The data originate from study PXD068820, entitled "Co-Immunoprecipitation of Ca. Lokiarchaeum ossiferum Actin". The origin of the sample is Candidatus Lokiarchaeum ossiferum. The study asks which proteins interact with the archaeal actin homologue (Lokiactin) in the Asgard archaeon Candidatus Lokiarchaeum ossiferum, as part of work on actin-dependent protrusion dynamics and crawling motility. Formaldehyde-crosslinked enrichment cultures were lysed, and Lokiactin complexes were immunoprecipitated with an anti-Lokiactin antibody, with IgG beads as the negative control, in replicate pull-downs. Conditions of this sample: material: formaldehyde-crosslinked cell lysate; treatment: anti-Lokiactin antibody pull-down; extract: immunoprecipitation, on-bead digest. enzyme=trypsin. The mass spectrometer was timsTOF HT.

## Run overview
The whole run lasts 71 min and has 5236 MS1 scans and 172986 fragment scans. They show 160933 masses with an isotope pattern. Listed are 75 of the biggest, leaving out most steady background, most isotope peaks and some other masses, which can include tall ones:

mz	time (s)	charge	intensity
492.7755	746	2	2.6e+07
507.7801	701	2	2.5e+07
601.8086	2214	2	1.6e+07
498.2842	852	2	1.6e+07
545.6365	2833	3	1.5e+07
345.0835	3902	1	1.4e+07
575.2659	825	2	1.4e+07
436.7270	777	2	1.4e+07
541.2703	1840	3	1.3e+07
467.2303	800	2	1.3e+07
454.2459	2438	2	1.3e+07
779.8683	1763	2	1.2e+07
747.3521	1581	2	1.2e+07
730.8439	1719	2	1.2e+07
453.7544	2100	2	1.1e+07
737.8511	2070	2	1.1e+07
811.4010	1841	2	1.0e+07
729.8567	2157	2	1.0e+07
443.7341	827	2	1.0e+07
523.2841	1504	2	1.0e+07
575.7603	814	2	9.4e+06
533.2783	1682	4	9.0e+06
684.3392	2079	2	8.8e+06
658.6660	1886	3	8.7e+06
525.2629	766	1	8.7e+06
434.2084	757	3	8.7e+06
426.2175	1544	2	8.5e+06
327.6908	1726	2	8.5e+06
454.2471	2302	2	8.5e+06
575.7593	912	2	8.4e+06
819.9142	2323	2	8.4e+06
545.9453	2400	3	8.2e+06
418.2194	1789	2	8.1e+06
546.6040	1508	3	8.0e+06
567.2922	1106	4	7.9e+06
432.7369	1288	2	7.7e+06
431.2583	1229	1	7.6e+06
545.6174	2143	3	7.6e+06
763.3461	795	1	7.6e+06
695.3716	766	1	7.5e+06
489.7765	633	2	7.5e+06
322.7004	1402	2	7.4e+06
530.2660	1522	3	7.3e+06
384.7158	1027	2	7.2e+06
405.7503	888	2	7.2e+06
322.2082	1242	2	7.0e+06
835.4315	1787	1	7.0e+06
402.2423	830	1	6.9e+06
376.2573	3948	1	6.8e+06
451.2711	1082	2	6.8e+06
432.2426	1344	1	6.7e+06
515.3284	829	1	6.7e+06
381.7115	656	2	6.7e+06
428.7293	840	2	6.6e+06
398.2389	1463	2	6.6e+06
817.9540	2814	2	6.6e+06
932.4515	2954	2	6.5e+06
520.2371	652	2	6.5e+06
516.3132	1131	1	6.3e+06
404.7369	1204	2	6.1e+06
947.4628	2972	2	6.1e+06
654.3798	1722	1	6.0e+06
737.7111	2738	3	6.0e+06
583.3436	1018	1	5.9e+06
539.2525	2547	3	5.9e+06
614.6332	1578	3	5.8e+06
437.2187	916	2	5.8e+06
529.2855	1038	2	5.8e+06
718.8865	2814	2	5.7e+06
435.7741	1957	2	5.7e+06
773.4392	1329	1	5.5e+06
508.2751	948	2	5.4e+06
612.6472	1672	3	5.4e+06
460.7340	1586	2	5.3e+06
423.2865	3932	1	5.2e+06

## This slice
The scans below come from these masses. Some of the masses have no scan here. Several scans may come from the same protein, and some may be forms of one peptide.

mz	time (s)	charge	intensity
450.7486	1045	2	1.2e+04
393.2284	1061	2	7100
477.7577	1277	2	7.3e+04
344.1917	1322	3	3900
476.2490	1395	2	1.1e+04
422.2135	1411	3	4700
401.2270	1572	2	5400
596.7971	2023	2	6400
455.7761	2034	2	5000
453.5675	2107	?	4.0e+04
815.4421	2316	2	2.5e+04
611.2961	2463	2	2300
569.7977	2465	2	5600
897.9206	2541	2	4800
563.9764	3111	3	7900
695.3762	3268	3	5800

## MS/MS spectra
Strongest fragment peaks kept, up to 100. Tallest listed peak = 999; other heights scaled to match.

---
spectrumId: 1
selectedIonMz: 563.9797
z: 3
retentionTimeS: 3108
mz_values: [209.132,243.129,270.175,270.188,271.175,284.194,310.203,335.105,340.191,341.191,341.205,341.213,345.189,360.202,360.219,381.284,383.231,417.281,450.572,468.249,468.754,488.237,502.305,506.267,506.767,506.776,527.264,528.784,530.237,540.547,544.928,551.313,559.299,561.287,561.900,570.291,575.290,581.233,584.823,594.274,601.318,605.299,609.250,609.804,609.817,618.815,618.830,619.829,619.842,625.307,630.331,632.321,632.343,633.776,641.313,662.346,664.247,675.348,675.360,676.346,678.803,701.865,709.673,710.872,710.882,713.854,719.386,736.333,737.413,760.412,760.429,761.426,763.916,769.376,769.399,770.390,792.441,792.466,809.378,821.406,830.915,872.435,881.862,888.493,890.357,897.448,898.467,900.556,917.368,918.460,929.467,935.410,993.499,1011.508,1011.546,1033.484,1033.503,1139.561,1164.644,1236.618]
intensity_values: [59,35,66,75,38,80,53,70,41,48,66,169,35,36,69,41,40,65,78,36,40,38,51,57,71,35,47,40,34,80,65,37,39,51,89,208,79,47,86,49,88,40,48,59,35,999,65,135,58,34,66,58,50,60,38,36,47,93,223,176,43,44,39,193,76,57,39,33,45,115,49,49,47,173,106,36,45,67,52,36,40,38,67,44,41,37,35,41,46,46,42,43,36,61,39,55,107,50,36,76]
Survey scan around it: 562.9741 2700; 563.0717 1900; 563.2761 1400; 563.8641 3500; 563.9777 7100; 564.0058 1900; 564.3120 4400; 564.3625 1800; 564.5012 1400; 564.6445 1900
Candidates: {"GIVALPEIQHALEDGK": 0.99}
Protein: Uncharacterized protein (NEF87_002545, A0ABY6HRX1)
Ions assigned: 284.194 internal IVA | 341.213 b4 | 561.287 y5 | 570.291 y10²⁺ | 605.299 internal PEIQH | 609.804 y11-H2O²⁺ | 618.815 y11²⁺ | 632.321 y6 | 675.360 y12²⁺ | 701.865 y13-H2O²⁺ | 710.872 y13²⁺ | 760.412 y14²⁺ | 769.376 y7 | 897.448 y8 | 993.499 y9-NH3 | 1139.561 y10 | 1236.618 y11

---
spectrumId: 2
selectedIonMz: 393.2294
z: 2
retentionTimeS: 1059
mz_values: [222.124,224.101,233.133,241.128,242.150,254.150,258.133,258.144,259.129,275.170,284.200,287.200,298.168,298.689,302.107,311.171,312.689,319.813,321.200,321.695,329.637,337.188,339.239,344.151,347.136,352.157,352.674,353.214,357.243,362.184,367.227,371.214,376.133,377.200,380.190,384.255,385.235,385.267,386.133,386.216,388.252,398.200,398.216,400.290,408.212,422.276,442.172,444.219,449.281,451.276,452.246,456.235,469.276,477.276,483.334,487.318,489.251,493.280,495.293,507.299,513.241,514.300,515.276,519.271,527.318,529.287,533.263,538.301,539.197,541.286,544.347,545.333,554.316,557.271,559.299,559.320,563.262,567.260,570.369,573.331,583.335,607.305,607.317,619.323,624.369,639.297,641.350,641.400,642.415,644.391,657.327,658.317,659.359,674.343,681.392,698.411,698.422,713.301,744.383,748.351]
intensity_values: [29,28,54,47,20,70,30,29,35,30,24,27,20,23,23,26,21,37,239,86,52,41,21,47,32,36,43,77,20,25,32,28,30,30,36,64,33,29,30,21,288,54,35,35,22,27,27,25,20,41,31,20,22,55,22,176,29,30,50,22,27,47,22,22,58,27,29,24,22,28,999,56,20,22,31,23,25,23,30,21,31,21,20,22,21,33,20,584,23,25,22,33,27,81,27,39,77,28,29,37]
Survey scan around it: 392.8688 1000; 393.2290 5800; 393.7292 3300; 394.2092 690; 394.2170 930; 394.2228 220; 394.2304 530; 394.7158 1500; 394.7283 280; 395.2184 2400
Candidates: {"SGPGVIQK": 0.99}
Protein: NAD-dependent malic enzyme (NEF87_004180, A0ABY6HWL1)
Ions assigned: 224.101 b3-H2O | 242.150 internal IQ | 254.150 internal PGV | 258.144 y2-NH3 | 275.170 y2 | 311.171 internal GPGV | 312.689 y6-NH3²⁺ | 321.200 y6²⁺ | 380.190 b5-H2O | 388.252 y3 | 398.200 b5 | 487.318 y4 | 493.280 b6-H2O | 495.293 internal PGVIQ | 527.318 y5-NH3 | 544.347 y5 | 624.369 y6-NH3 | 641.400 y6 | 681.392 y7-NH3 | 698.422 y7

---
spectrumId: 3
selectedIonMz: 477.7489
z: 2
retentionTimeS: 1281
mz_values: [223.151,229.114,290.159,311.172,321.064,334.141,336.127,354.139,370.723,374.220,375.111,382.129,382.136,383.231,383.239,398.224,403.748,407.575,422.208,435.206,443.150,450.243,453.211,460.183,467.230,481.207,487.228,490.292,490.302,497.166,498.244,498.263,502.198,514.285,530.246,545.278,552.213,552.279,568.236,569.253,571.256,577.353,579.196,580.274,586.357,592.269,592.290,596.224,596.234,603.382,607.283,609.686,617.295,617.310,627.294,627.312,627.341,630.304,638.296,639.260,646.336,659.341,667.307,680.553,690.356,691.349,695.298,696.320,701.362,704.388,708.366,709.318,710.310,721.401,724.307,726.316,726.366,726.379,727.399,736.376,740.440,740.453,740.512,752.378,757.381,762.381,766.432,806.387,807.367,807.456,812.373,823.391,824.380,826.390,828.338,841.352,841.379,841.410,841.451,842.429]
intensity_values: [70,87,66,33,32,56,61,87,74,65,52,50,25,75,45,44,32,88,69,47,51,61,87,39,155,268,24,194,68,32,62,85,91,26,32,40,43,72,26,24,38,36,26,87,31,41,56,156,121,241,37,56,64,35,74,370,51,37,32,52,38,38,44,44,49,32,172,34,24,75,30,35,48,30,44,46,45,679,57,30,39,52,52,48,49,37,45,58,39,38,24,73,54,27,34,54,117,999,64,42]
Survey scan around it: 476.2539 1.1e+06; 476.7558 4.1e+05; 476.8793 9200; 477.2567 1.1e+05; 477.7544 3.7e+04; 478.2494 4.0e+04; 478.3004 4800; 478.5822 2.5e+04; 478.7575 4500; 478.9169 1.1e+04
Candidates: {"IDVEDHVK": 0.99}
Protein: Uncharacterized protein (NEF87_002545, A0ABY6HRX1)
Ions assigned: 229.114 b2 | 382.136 internal EDH | 383.239 y3 | 481.207 internal VEDH | 498.263 y4 | 627.312 y5 | 708.366 y6-H2O | 709.318 b6 | 726.379 y6 | 823.391 y7-H2O | 824.380 y7-NH3 | 841.410 y7

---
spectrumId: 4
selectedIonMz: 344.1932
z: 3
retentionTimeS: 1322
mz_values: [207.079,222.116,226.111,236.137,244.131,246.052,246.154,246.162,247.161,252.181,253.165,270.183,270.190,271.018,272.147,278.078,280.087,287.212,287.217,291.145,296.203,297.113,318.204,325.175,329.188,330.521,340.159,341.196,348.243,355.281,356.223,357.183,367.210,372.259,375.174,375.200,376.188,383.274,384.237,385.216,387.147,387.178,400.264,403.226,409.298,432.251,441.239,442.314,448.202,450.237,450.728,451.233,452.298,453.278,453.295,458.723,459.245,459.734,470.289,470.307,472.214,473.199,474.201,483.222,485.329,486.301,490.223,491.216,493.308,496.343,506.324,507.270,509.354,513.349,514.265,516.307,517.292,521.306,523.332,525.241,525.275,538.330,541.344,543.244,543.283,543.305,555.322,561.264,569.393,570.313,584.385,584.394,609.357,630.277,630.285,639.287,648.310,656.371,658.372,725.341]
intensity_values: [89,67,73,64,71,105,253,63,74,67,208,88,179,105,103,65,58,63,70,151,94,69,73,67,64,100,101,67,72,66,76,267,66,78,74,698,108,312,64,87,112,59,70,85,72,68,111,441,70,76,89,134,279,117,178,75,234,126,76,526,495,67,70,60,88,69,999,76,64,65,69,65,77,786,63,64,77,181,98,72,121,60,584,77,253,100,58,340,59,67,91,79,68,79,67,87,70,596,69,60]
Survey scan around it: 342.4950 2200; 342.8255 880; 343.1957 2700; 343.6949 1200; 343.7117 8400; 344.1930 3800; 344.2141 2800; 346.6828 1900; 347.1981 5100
Candidates: {"IRLSADEAR": 0.99}
Protein: NAD-dependent malic enzyme (NEF87_004180, A0ABY6HWL1)
Ions assigned: 246.154 y2 | 252.181 b2-H2O | 253.165 b2-NH3 | 270.190 b2 | 355.281 a3 | 357.183 y3-H2O | 375.200 y3 | 383.274 b3 | 387.147 internal ADEA | 442.314 a4 | 450.237 y8-H2O²⁺ | 450.728 y8-NH3²⁺ | 452.298 b4-H2O | 453.278 b4-NH3 | 459.245 y8²⁺ | 470.307 b4 | 472.214 y4-H2O | 473.199 y4-NH3 | 490.223 y4 | 513.349 a5 | 523.332 b5-H2O | 541.344 b5 | 543.244 y5-H2O | 561.264 y5 | 630.285 y6-H2O | 656.371 b6

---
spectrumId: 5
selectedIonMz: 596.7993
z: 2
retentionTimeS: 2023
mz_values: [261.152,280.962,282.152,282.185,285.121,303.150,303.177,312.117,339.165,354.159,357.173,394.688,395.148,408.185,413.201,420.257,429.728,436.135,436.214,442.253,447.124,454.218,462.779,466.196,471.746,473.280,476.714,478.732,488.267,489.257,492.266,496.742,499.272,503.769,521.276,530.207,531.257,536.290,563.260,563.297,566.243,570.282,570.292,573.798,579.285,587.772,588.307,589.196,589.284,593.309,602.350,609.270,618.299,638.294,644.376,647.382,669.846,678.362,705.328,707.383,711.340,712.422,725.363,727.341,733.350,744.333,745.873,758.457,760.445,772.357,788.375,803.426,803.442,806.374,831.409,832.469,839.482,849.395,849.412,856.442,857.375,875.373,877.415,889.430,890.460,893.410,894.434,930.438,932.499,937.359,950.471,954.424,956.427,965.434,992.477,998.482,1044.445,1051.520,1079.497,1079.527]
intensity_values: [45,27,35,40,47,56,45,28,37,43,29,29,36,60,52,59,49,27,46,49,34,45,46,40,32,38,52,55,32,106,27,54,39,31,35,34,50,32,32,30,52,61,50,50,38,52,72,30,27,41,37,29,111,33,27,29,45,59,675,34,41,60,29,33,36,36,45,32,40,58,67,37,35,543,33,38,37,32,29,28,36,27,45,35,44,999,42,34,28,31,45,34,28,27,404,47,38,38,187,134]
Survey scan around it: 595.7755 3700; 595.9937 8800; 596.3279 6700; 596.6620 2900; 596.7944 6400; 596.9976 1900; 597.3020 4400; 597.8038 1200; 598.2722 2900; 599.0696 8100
Candidates: {"LSVSTSEWQR": 0.75}
Ions assigned: 282.185 b3-H2O | 303.177 y2 | 394.688 y6-H2O²⁺ | 488.267 b5 | 489.257 y3 | 496.742 y8²⁺ | 531.257 y9-H2O²⁺ | 618.299 y4 | 705.328 y5 | 788.375 y6-H2O | 806.374 y6 | 893.410 y7 | 992.477 y8 | 1079.497 y9

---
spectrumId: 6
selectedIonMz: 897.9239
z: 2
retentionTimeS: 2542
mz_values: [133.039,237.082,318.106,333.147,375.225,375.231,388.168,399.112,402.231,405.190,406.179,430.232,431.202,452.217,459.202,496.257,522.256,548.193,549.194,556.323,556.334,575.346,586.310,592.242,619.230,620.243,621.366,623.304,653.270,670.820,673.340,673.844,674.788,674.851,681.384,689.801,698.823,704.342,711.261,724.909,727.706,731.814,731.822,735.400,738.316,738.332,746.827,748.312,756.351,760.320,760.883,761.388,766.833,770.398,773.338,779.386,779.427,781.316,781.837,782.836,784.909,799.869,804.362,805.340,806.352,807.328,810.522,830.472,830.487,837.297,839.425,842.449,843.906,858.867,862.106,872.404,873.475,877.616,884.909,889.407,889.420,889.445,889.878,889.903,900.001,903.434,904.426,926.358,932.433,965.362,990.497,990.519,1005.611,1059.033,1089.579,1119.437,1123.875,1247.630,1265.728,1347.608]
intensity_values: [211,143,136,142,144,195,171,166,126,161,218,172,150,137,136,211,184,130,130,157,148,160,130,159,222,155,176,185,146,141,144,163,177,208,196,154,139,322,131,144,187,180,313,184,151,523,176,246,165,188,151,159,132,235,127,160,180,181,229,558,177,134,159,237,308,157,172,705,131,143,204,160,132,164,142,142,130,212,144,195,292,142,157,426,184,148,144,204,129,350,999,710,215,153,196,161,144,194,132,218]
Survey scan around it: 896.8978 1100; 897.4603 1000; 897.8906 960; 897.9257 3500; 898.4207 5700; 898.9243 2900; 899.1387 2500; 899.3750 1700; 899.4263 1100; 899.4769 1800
Candidates: {"GC[Carbamidomethyl]GLC[Carbamidomethyl]ASVC[Carbamidomethyl]PSSAISIR": 0.99}
Protein: CoB--CoM heterodisulfide reductase iron-sulfur subunit A (NEF87_004621, A0ABY6HYB2)
Ions assigned: 375.231 y3 | 388.168 b4 | 548.193 b5 | 619.230 b6 | 704.342 y13²⁺ | 760.883 y14²⁺ | 761.388 y14²⁺+i | 805.340 b8 | 830.472 y8 | 889.407 prec-NH3²⁺ | 965.362 b9 | 990.497 y9 | 1089.579 y10 | 1247.630 y12

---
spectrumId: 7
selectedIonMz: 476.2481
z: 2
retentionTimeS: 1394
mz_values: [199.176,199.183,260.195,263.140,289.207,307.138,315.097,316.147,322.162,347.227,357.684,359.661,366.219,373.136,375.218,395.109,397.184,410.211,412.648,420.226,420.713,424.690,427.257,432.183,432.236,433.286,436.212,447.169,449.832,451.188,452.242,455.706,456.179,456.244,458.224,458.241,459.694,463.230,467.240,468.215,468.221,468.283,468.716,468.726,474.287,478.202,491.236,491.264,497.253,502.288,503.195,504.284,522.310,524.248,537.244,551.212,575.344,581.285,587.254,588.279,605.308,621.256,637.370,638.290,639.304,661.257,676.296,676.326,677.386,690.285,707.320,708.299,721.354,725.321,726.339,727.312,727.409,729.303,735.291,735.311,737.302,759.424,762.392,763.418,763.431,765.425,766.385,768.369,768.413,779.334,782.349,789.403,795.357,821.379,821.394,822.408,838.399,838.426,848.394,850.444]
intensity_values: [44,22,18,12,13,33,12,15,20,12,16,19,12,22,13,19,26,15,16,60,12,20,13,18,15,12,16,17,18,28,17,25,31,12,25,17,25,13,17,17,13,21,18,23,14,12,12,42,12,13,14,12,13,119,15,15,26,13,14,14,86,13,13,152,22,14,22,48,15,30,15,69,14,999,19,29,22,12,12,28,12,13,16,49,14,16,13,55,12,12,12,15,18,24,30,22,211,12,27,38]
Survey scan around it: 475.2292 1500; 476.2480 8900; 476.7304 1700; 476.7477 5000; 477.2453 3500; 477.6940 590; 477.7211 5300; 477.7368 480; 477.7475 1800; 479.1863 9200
Candidates: {"LLSNGEYR": 0.85}
Protein: CoB--CoM heterodisulfide reductase iron-sulfur subunit A (NEF87_004621, A0ABY6HYB2)
Ions assigned: 199.183 a2 | 467.240 prec-H2O²⁺ | 524.248 y4 | 621.256 y5-NH3 | 638.290 y5 | 707.320 y6-H2O | 708.299 y6-NH3 | 725.321 y6 | 821.379 y7-NH3 | 838.399 y7

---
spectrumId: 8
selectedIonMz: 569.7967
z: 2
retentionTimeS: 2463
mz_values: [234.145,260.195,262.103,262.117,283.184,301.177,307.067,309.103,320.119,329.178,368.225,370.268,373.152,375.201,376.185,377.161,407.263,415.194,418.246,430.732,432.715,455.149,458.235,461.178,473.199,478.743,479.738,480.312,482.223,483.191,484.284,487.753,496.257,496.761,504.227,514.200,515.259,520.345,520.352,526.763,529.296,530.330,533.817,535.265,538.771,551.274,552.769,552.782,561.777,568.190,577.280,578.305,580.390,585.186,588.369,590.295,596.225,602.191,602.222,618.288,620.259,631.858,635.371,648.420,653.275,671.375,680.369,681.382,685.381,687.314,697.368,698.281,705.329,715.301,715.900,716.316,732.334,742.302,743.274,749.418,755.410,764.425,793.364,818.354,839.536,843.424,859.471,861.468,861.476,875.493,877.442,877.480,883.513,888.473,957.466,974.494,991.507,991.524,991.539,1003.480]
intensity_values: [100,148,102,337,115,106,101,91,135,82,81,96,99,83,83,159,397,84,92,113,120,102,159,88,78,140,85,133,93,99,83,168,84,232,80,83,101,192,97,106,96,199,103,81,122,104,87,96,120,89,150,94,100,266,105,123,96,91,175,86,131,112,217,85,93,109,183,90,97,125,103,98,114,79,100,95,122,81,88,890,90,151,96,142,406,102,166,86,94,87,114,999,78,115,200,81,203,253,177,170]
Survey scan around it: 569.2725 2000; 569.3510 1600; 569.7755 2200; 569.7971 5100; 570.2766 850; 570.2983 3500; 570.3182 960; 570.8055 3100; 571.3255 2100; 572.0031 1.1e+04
Candidates: {"FNQNDIFIK": 0.99}
Protein: Uncharacterized protein (NEF87_002545, A0ABY6HRX1)
Ions assigned: 260.195 y2 | 262.117 b2 | 373.152 b3-NH3 | 376.185 internal DIF | 407.263 y3 | 430.732 y7-NH3²⁺ | 487.753 y8-NH3²⁺ | 496.257 y8²⁺ | 504.227 b4 | 520.352 y4 | 602.222 b5-NH3 | 635.371 y5 | 715.301 b6-NH3 | 732.334 b6 | 749.418 y6 | 859.471 y7-H2O | 877.480 y7 | 974.494 y8-NH3 | 991.524 y8

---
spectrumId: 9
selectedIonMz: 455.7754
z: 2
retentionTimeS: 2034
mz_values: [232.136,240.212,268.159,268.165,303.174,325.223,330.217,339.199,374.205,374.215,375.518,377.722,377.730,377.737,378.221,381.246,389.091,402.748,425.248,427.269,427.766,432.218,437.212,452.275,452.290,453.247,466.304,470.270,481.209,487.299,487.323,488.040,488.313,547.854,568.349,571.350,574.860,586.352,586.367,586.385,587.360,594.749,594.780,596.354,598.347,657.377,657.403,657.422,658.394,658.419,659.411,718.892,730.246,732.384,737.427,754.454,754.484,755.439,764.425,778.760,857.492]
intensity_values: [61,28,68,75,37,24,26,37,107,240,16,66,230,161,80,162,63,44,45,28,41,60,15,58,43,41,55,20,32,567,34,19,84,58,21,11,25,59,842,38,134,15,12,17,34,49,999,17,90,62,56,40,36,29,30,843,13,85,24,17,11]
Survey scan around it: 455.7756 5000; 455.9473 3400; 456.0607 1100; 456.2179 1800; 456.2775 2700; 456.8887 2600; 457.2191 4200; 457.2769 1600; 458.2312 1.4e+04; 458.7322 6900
Candidates: {"GVPAVLAAGR": 0.99}
Protein: Uncharacterized protein (NEF87_002545, A0ABY6HRX1)
Ions assigned: 232.136 y2 | 268.165 internal VPA | 303.174 y3 | 374.215 y4 | 377.730 y8²⁺ | 381.246 internal PAVL | 427.269 y9²⁺ | 470.270 y5-NH3 | 487.299 y5 | 586.367 y6 | 657.403 y7 | 737.427 y8-NH3 | 754.454 y8

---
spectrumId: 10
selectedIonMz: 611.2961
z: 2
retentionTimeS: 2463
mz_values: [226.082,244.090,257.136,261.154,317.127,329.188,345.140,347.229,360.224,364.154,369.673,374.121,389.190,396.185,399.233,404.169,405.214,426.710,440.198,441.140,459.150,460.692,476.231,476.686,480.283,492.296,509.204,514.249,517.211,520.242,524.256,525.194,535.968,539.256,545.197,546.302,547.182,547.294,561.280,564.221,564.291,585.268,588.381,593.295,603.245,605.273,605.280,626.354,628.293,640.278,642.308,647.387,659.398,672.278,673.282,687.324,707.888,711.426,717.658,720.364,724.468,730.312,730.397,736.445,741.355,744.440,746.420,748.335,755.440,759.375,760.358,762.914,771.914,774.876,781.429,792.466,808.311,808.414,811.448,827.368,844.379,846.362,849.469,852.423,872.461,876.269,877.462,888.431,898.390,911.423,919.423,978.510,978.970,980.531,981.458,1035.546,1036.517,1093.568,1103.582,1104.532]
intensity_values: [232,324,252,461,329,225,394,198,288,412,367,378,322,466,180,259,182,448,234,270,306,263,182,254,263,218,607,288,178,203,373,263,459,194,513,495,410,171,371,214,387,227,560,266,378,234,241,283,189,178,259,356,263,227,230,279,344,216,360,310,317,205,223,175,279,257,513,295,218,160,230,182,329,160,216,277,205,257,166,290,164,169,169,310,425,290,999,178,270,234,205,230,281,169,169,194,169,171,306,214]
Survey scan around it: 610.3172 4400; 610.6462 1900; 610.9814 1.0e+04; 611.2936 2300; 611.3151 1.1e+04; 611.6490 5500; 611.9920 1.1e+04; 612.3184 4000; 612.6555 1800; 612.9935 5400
Candidates: {"ENTMSLWVNK": 0.99}
Protein: Uncharacterized protein (NEF87_002545, A0ABY6HRX1)
Ions assigned: 226.082 b2-H2O | 244.090 b2 | 261.154 y2 | 345.140 b3 | 360.224 y3 | 459.150 b4-NH3 | 545.197 b5-H2O | 546.302 y4 | 659.398 y5 | 746.420 y6 | 844.379 b7-H2O | 877.462 y7 | 978.510 y8

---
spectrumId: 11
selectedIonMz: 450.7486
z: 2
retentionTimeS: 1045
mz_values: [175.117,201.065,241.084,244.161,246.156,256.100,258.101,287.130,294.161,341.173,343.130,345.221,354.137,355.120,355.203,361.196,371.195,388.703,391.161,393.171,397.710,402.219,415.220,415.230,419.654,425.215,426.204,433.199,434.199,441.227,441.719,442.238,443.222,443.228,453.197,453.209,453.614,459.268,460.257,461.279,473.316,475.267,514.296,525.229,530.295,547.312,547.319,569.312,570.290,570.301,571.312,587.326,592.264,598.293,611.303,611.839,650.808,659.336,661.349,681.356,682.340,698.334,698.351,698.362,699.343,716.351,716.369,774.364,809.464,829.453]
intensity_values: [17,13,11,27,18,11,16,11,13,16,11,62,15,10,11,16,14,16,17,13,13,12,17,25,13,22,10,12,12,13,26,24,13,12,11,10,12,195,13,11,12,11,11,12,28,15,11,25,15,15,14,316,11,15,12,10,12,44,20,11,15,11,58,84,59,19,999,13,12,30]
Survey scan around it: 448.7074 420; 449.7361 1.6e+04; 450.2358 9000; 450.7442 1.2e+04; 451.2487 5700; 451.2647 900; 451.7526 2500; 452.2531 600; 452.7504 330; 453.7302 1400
Candidates: {"AIEQNVAR": 0.99}
Protein: NAD-dependent malic enzyme (NEF87_004180, A0ABY6HWL1)
Ions assigned: 175.117 y1 | 246.156 y2 | 345.221 y3 | 371.195 internal IEQ | 415.230 y7²⁺ | 459.268 y4 | 570.301 y5-NH3 | 587.326 y5 | 698.362 y6-H2O | 699.343 y6-NH3 | 716.369 y6 | 829.453 y7

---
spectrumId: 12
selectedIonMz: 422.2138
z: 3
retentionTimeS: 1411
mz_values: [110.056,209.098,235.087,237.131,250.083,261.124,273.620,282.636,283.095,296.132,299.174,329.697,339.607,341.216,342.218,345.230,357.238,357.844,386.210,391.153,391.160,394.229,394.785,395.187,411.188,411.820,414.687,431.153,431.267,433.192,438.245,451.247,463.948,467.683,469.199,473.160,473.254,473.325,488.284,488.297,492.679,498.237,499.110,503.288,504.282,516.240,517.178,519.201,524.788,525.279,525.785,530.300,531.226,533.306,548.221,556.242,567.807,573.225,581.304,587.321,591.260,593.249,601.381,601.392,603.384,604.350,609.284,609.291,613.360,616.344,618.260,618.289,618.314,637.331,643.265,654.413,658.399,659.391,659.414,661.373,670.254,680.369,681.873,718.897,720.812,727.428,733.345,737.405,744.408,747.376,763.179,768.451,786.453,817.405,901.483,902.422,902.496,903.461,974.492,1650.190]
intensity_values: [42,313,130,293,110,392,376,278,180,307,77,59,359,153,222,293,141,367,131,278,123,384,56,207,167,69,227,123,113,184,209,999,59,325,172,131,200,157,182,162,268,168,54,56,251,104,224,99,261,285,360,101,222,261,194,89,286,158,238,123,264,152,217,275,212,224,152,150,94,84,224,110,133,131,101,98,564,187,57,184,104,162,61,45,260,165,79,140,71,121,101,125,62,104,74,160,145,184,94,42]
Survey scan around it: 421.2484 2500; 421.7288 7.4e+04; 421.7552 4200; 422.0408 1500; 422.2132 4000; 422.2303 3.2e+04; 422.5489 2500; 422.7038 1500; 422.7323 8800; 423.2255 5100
Candidates: {"SEFDQGLGQRK": 0.90}
Protein: CoB--CoM heterodisulfide reductase iron-sulfur subunit A (NEF87_004621, A0ABY6HYB2)
Ions assigned: 329.697 y6²⁺ | 431.267 y3 | 451.247 y8²⁺ | 488.297 y4 | 524.788 y9²⁺ | 601.381 y5 | 658.399 y6 | 786.453 y7 | 901.483 y8

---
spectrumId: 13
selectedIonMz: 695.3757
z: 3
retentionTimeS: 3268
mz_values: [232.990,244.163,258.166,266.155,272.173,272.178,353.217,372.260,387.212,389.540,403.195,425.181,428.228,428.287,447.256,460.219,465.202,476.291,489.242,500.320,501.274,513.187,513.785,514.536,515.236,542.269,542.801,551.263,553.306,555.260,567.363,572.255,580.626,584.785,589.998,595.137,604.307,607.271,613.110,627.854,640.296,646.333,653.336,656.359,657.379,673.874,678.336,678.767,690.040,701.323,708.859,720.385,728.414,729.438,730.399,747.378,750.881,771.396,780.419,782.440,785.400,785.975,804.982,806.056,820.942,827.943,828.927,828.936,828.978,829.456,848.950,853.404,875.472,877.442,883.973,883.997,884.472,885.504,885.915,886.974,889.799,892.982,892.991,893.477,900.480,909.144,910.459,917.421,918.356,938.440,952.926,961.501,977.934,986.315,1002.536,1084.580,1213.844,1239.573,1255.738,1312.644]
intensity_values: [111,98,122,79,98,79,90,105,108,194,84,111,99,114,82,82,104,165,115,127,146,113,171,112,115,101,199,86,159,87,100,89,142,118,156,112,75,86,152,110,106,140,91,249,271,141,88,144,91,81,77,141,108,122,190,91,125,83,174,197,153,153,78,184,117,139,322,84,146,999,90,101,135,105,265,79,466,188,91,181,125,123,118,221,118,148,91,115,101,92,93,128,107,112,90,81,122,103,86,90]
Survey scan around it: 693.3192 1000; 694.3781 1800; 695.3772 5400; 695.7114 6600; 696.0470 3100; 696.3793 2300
Candidates: {"WIQPTFGGINLEDIQKPK": 0.99}
Protein: NAD-dependent malic enzyme (NEF87_004180, A0ABY6HWL1)
Ions assigned: 244.163 y2 | 272.178 a2 | 372.260 y3 | 428.228 b3 | 500.320 y4 | 542.801 y9²⁺ | 627.854 y11²⁺ | 656.359 y12²⁺ | 728.414 y6 | 780.419 y14²⁺ | 828.936 y15²⁺ | 883.973 y16-H2O²⁺ | 884.472 y16-NH3²⁺ | 892.982 y16²⁺ | 893.477 y16²⁺+i | 1084.580 y9

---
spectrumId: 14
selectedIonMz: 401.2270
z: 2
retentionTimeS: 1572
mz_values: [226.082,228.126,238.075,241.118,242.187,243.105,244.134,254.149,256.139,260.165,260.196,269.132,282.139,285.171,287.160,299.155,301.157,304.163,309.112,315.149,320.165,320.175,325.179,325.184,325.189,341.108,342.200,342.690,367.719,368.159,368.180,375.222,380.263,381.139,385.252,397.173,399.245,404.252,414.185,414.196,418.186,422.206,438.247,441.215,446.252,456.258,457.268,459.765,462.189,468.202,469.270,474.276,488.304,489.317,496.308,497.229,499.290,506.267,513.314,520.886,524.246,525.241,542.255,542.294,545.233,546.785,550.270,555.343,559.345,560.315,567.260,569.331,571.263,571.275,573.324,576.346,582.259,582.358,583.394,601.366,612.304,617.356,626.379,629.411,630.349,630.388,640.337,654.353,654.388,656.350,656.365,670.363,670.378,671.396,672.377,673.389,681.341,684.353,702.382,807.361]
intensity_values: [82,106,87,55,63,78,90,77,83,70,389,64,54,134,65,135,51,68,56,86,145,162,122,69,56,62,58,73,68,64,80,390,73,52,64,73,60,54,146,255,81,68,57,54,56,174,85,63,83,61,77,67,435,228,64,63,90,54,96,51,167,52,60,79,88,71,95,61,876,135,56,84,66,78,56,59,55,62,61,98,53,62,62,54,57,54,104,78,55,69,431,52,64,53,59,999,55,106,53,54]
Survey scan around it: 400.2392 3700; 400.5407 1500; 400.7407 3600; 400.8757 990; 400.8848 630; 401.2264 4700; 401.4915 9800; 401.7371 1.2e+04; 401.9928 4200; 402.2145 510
Candidates: {"GANALDIK": 0.75}
Protein: Uncharacterized protein (NEF87_002545, A0ABY6HRX1), if the peptide is right
Ions assigned: 226.082 b3-NH3 | 242.187 y2-H2O | 243.105 b3 | 260.196 y2 | 342.200 internal LDI | 375.222 y3 | 414.196 internal NALD | 488.304 y4 | 524.246 b6-H2O | 542.255 b6 | 559.345 y5 | 656.365 y6-NH3 | 673.389 y6

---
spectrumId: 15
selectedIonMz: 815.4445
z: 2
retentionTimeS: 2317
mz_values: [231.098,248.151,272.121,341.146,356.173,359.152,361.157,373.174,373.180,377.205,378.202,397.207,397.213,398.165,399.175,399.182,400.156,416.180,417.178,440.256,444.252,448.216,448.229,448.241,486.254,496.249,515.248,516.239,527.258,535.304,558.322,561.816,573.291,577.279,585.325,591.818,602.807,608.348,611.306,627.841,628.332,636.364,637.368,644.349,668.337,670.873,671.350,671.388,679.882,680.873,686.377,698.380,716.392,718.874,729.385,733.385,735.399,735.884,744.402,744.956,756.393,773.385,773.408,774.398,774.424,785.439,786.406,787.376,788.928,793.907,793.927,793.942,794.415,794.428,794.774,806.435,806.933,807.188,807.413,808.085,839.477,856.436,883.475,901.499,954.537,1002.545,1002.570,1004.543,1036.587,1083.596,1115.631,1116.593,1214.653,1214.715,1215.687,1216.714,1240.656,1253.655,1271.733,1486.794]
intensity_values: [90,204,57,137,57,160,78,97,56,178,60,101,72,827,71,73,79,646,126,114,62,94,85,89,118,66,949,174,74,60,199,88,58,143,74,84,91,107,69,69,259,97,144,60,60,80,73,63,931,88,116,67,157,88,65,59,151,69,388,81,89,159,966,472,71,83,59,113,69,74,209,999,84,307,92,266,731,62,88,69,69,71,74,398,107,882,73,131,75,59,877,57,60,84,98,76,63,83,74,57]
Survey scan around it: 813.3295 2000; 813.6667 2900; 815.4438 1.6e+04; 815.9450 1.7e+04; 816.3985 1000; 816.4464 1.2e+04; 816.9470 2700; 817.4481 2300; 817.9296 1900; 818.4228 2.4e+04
Candidates: {"[Carbamyl]-VESGVLTKPVEAETK": 0.90}
Ions assigned: 231.098 internal ET | 272.121 b2 | 341.146 b3-H2O | 359.152 b3 | 373.174 internal ESGV | 377.205 y3 | 378.202 y7-H2O²⁺ | 397.207 internal PVEA | 398.165 b4-H2O | 416.180 b4 | 448.241 y4 | 515.248 b5 | 558.322 y10²⁺ | 577.279 y5 | 591.818 b11²⁺ | 627.841 y12-NH3²⁺ | 628.332 b6 | 636.364 y12²⁺ | 670.873 y13-H2O²⁺ | 679.882 y13²⁺ | 729.385 b7 | 733.385 b14-H2O²⁺ | 735.399 y14-H2O²⁺ | 735.884 y14-NH3²⁺ | 744.402 y14²⁺ | 756.393 y7-NH3 | 773.408 y7 | 806.435 prec-H2O²⁺ | 806.933 prec-NH3²⁺ | 839.477 b8-H2O | 883.475 y8-H2O | 901.499 y8 | 954.537 b9 | 1002.545 y9 | 1036.587 b10-NH3 | 1115.631 y10 | 1214.715 y11 | 1253.655 b12 | 1271.733 y12

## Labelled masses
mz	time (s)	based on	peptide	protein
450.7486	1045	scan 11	AIEQNVAR	NAD-dependent malic enzyme (A0ABY6HWL1)
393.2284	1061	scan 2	SGPGVIQK	NAD-dependent malic enzyme (A0ABY6HWL1)
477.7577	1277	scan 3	IDVEDHVK	Uncharacterized protein (A0ABY6HRX1)
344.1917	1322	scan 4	IRLSADEAR	NAD-dependent malic enzyme (A0ABY6HWL1)
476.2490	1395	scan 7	LLSNGEYR	CoB--CoM heterodisulfide reductase iron-sulfur subunit A (A0ABY6HYB2)
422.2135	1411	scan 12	SEFDQGLGQRK	CoB--CoM heterodisulfide reductase iron-sulfur subunit A (A0ABY6HYB2)
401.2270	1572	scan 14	GANALDIK (uncertain)	Uncharacterized protein (A0ABY6HRX1), if the peptide is right
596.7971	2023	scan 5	LSVSTSEWQR (uncertain)	-
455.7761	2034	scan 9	GVPAVLAAGR	Uncharacterized protein (A0ABY6HRX1)
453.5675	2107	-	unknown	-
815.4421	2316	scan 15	[Carbamyl]-VESGVLTKPVEAETK	-
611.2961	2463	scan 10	ENTMSLWVNK	Uncharacterized protein (A0ABY6HRX1)
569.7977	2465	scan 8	FNQNDIFIK	Uncharacterized protein (A0ABY6HRX1)
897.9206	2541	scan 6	GC[Carbamidomethyl]GLC[Carbamidomethyl]ASVC[Carbamidomethyl]PSSAISIR	CoB--CoM heterodisulfide reductase iron-sulfur subunit A (A0ABY6HYB2)
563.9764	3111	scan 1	GIVALPEIQHALEDGK	Uncharacterized protein (A0ABY6HRX1)
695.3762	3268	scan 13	WIQPTFGGINLEDIQKPK	NAD-dependent malic enzyme (A0ABY6HWL1)

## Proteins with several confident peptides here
- Scans 1, 3, 8, 9 and 10: 5 peptides of Uncharacterized protein (NEF87_002545, A0ABY6HRX1). These scans cover residues 24-39, 79-88, 103-110, 115-123 and 132-141 of its 268 residues. Scan 14 may belong here too.
- Scans 2, 4, 11 and 13: 4 peptides of NAD-dependent malic enzyme (NEF87_004180, A0ABY6HWL1). These scans cover residues 137-154, 285-292 and 406-422 of its 452 residues.
- Scans 6, 7 and 12: 3 peptides of CoB--CoM heterodisulfide reductase iron-sulfur subunit A (NEF87_004621, A0ABY6HYB2). These scans cover residues 59-69, 361-368 and 413-429 of its 454 residues.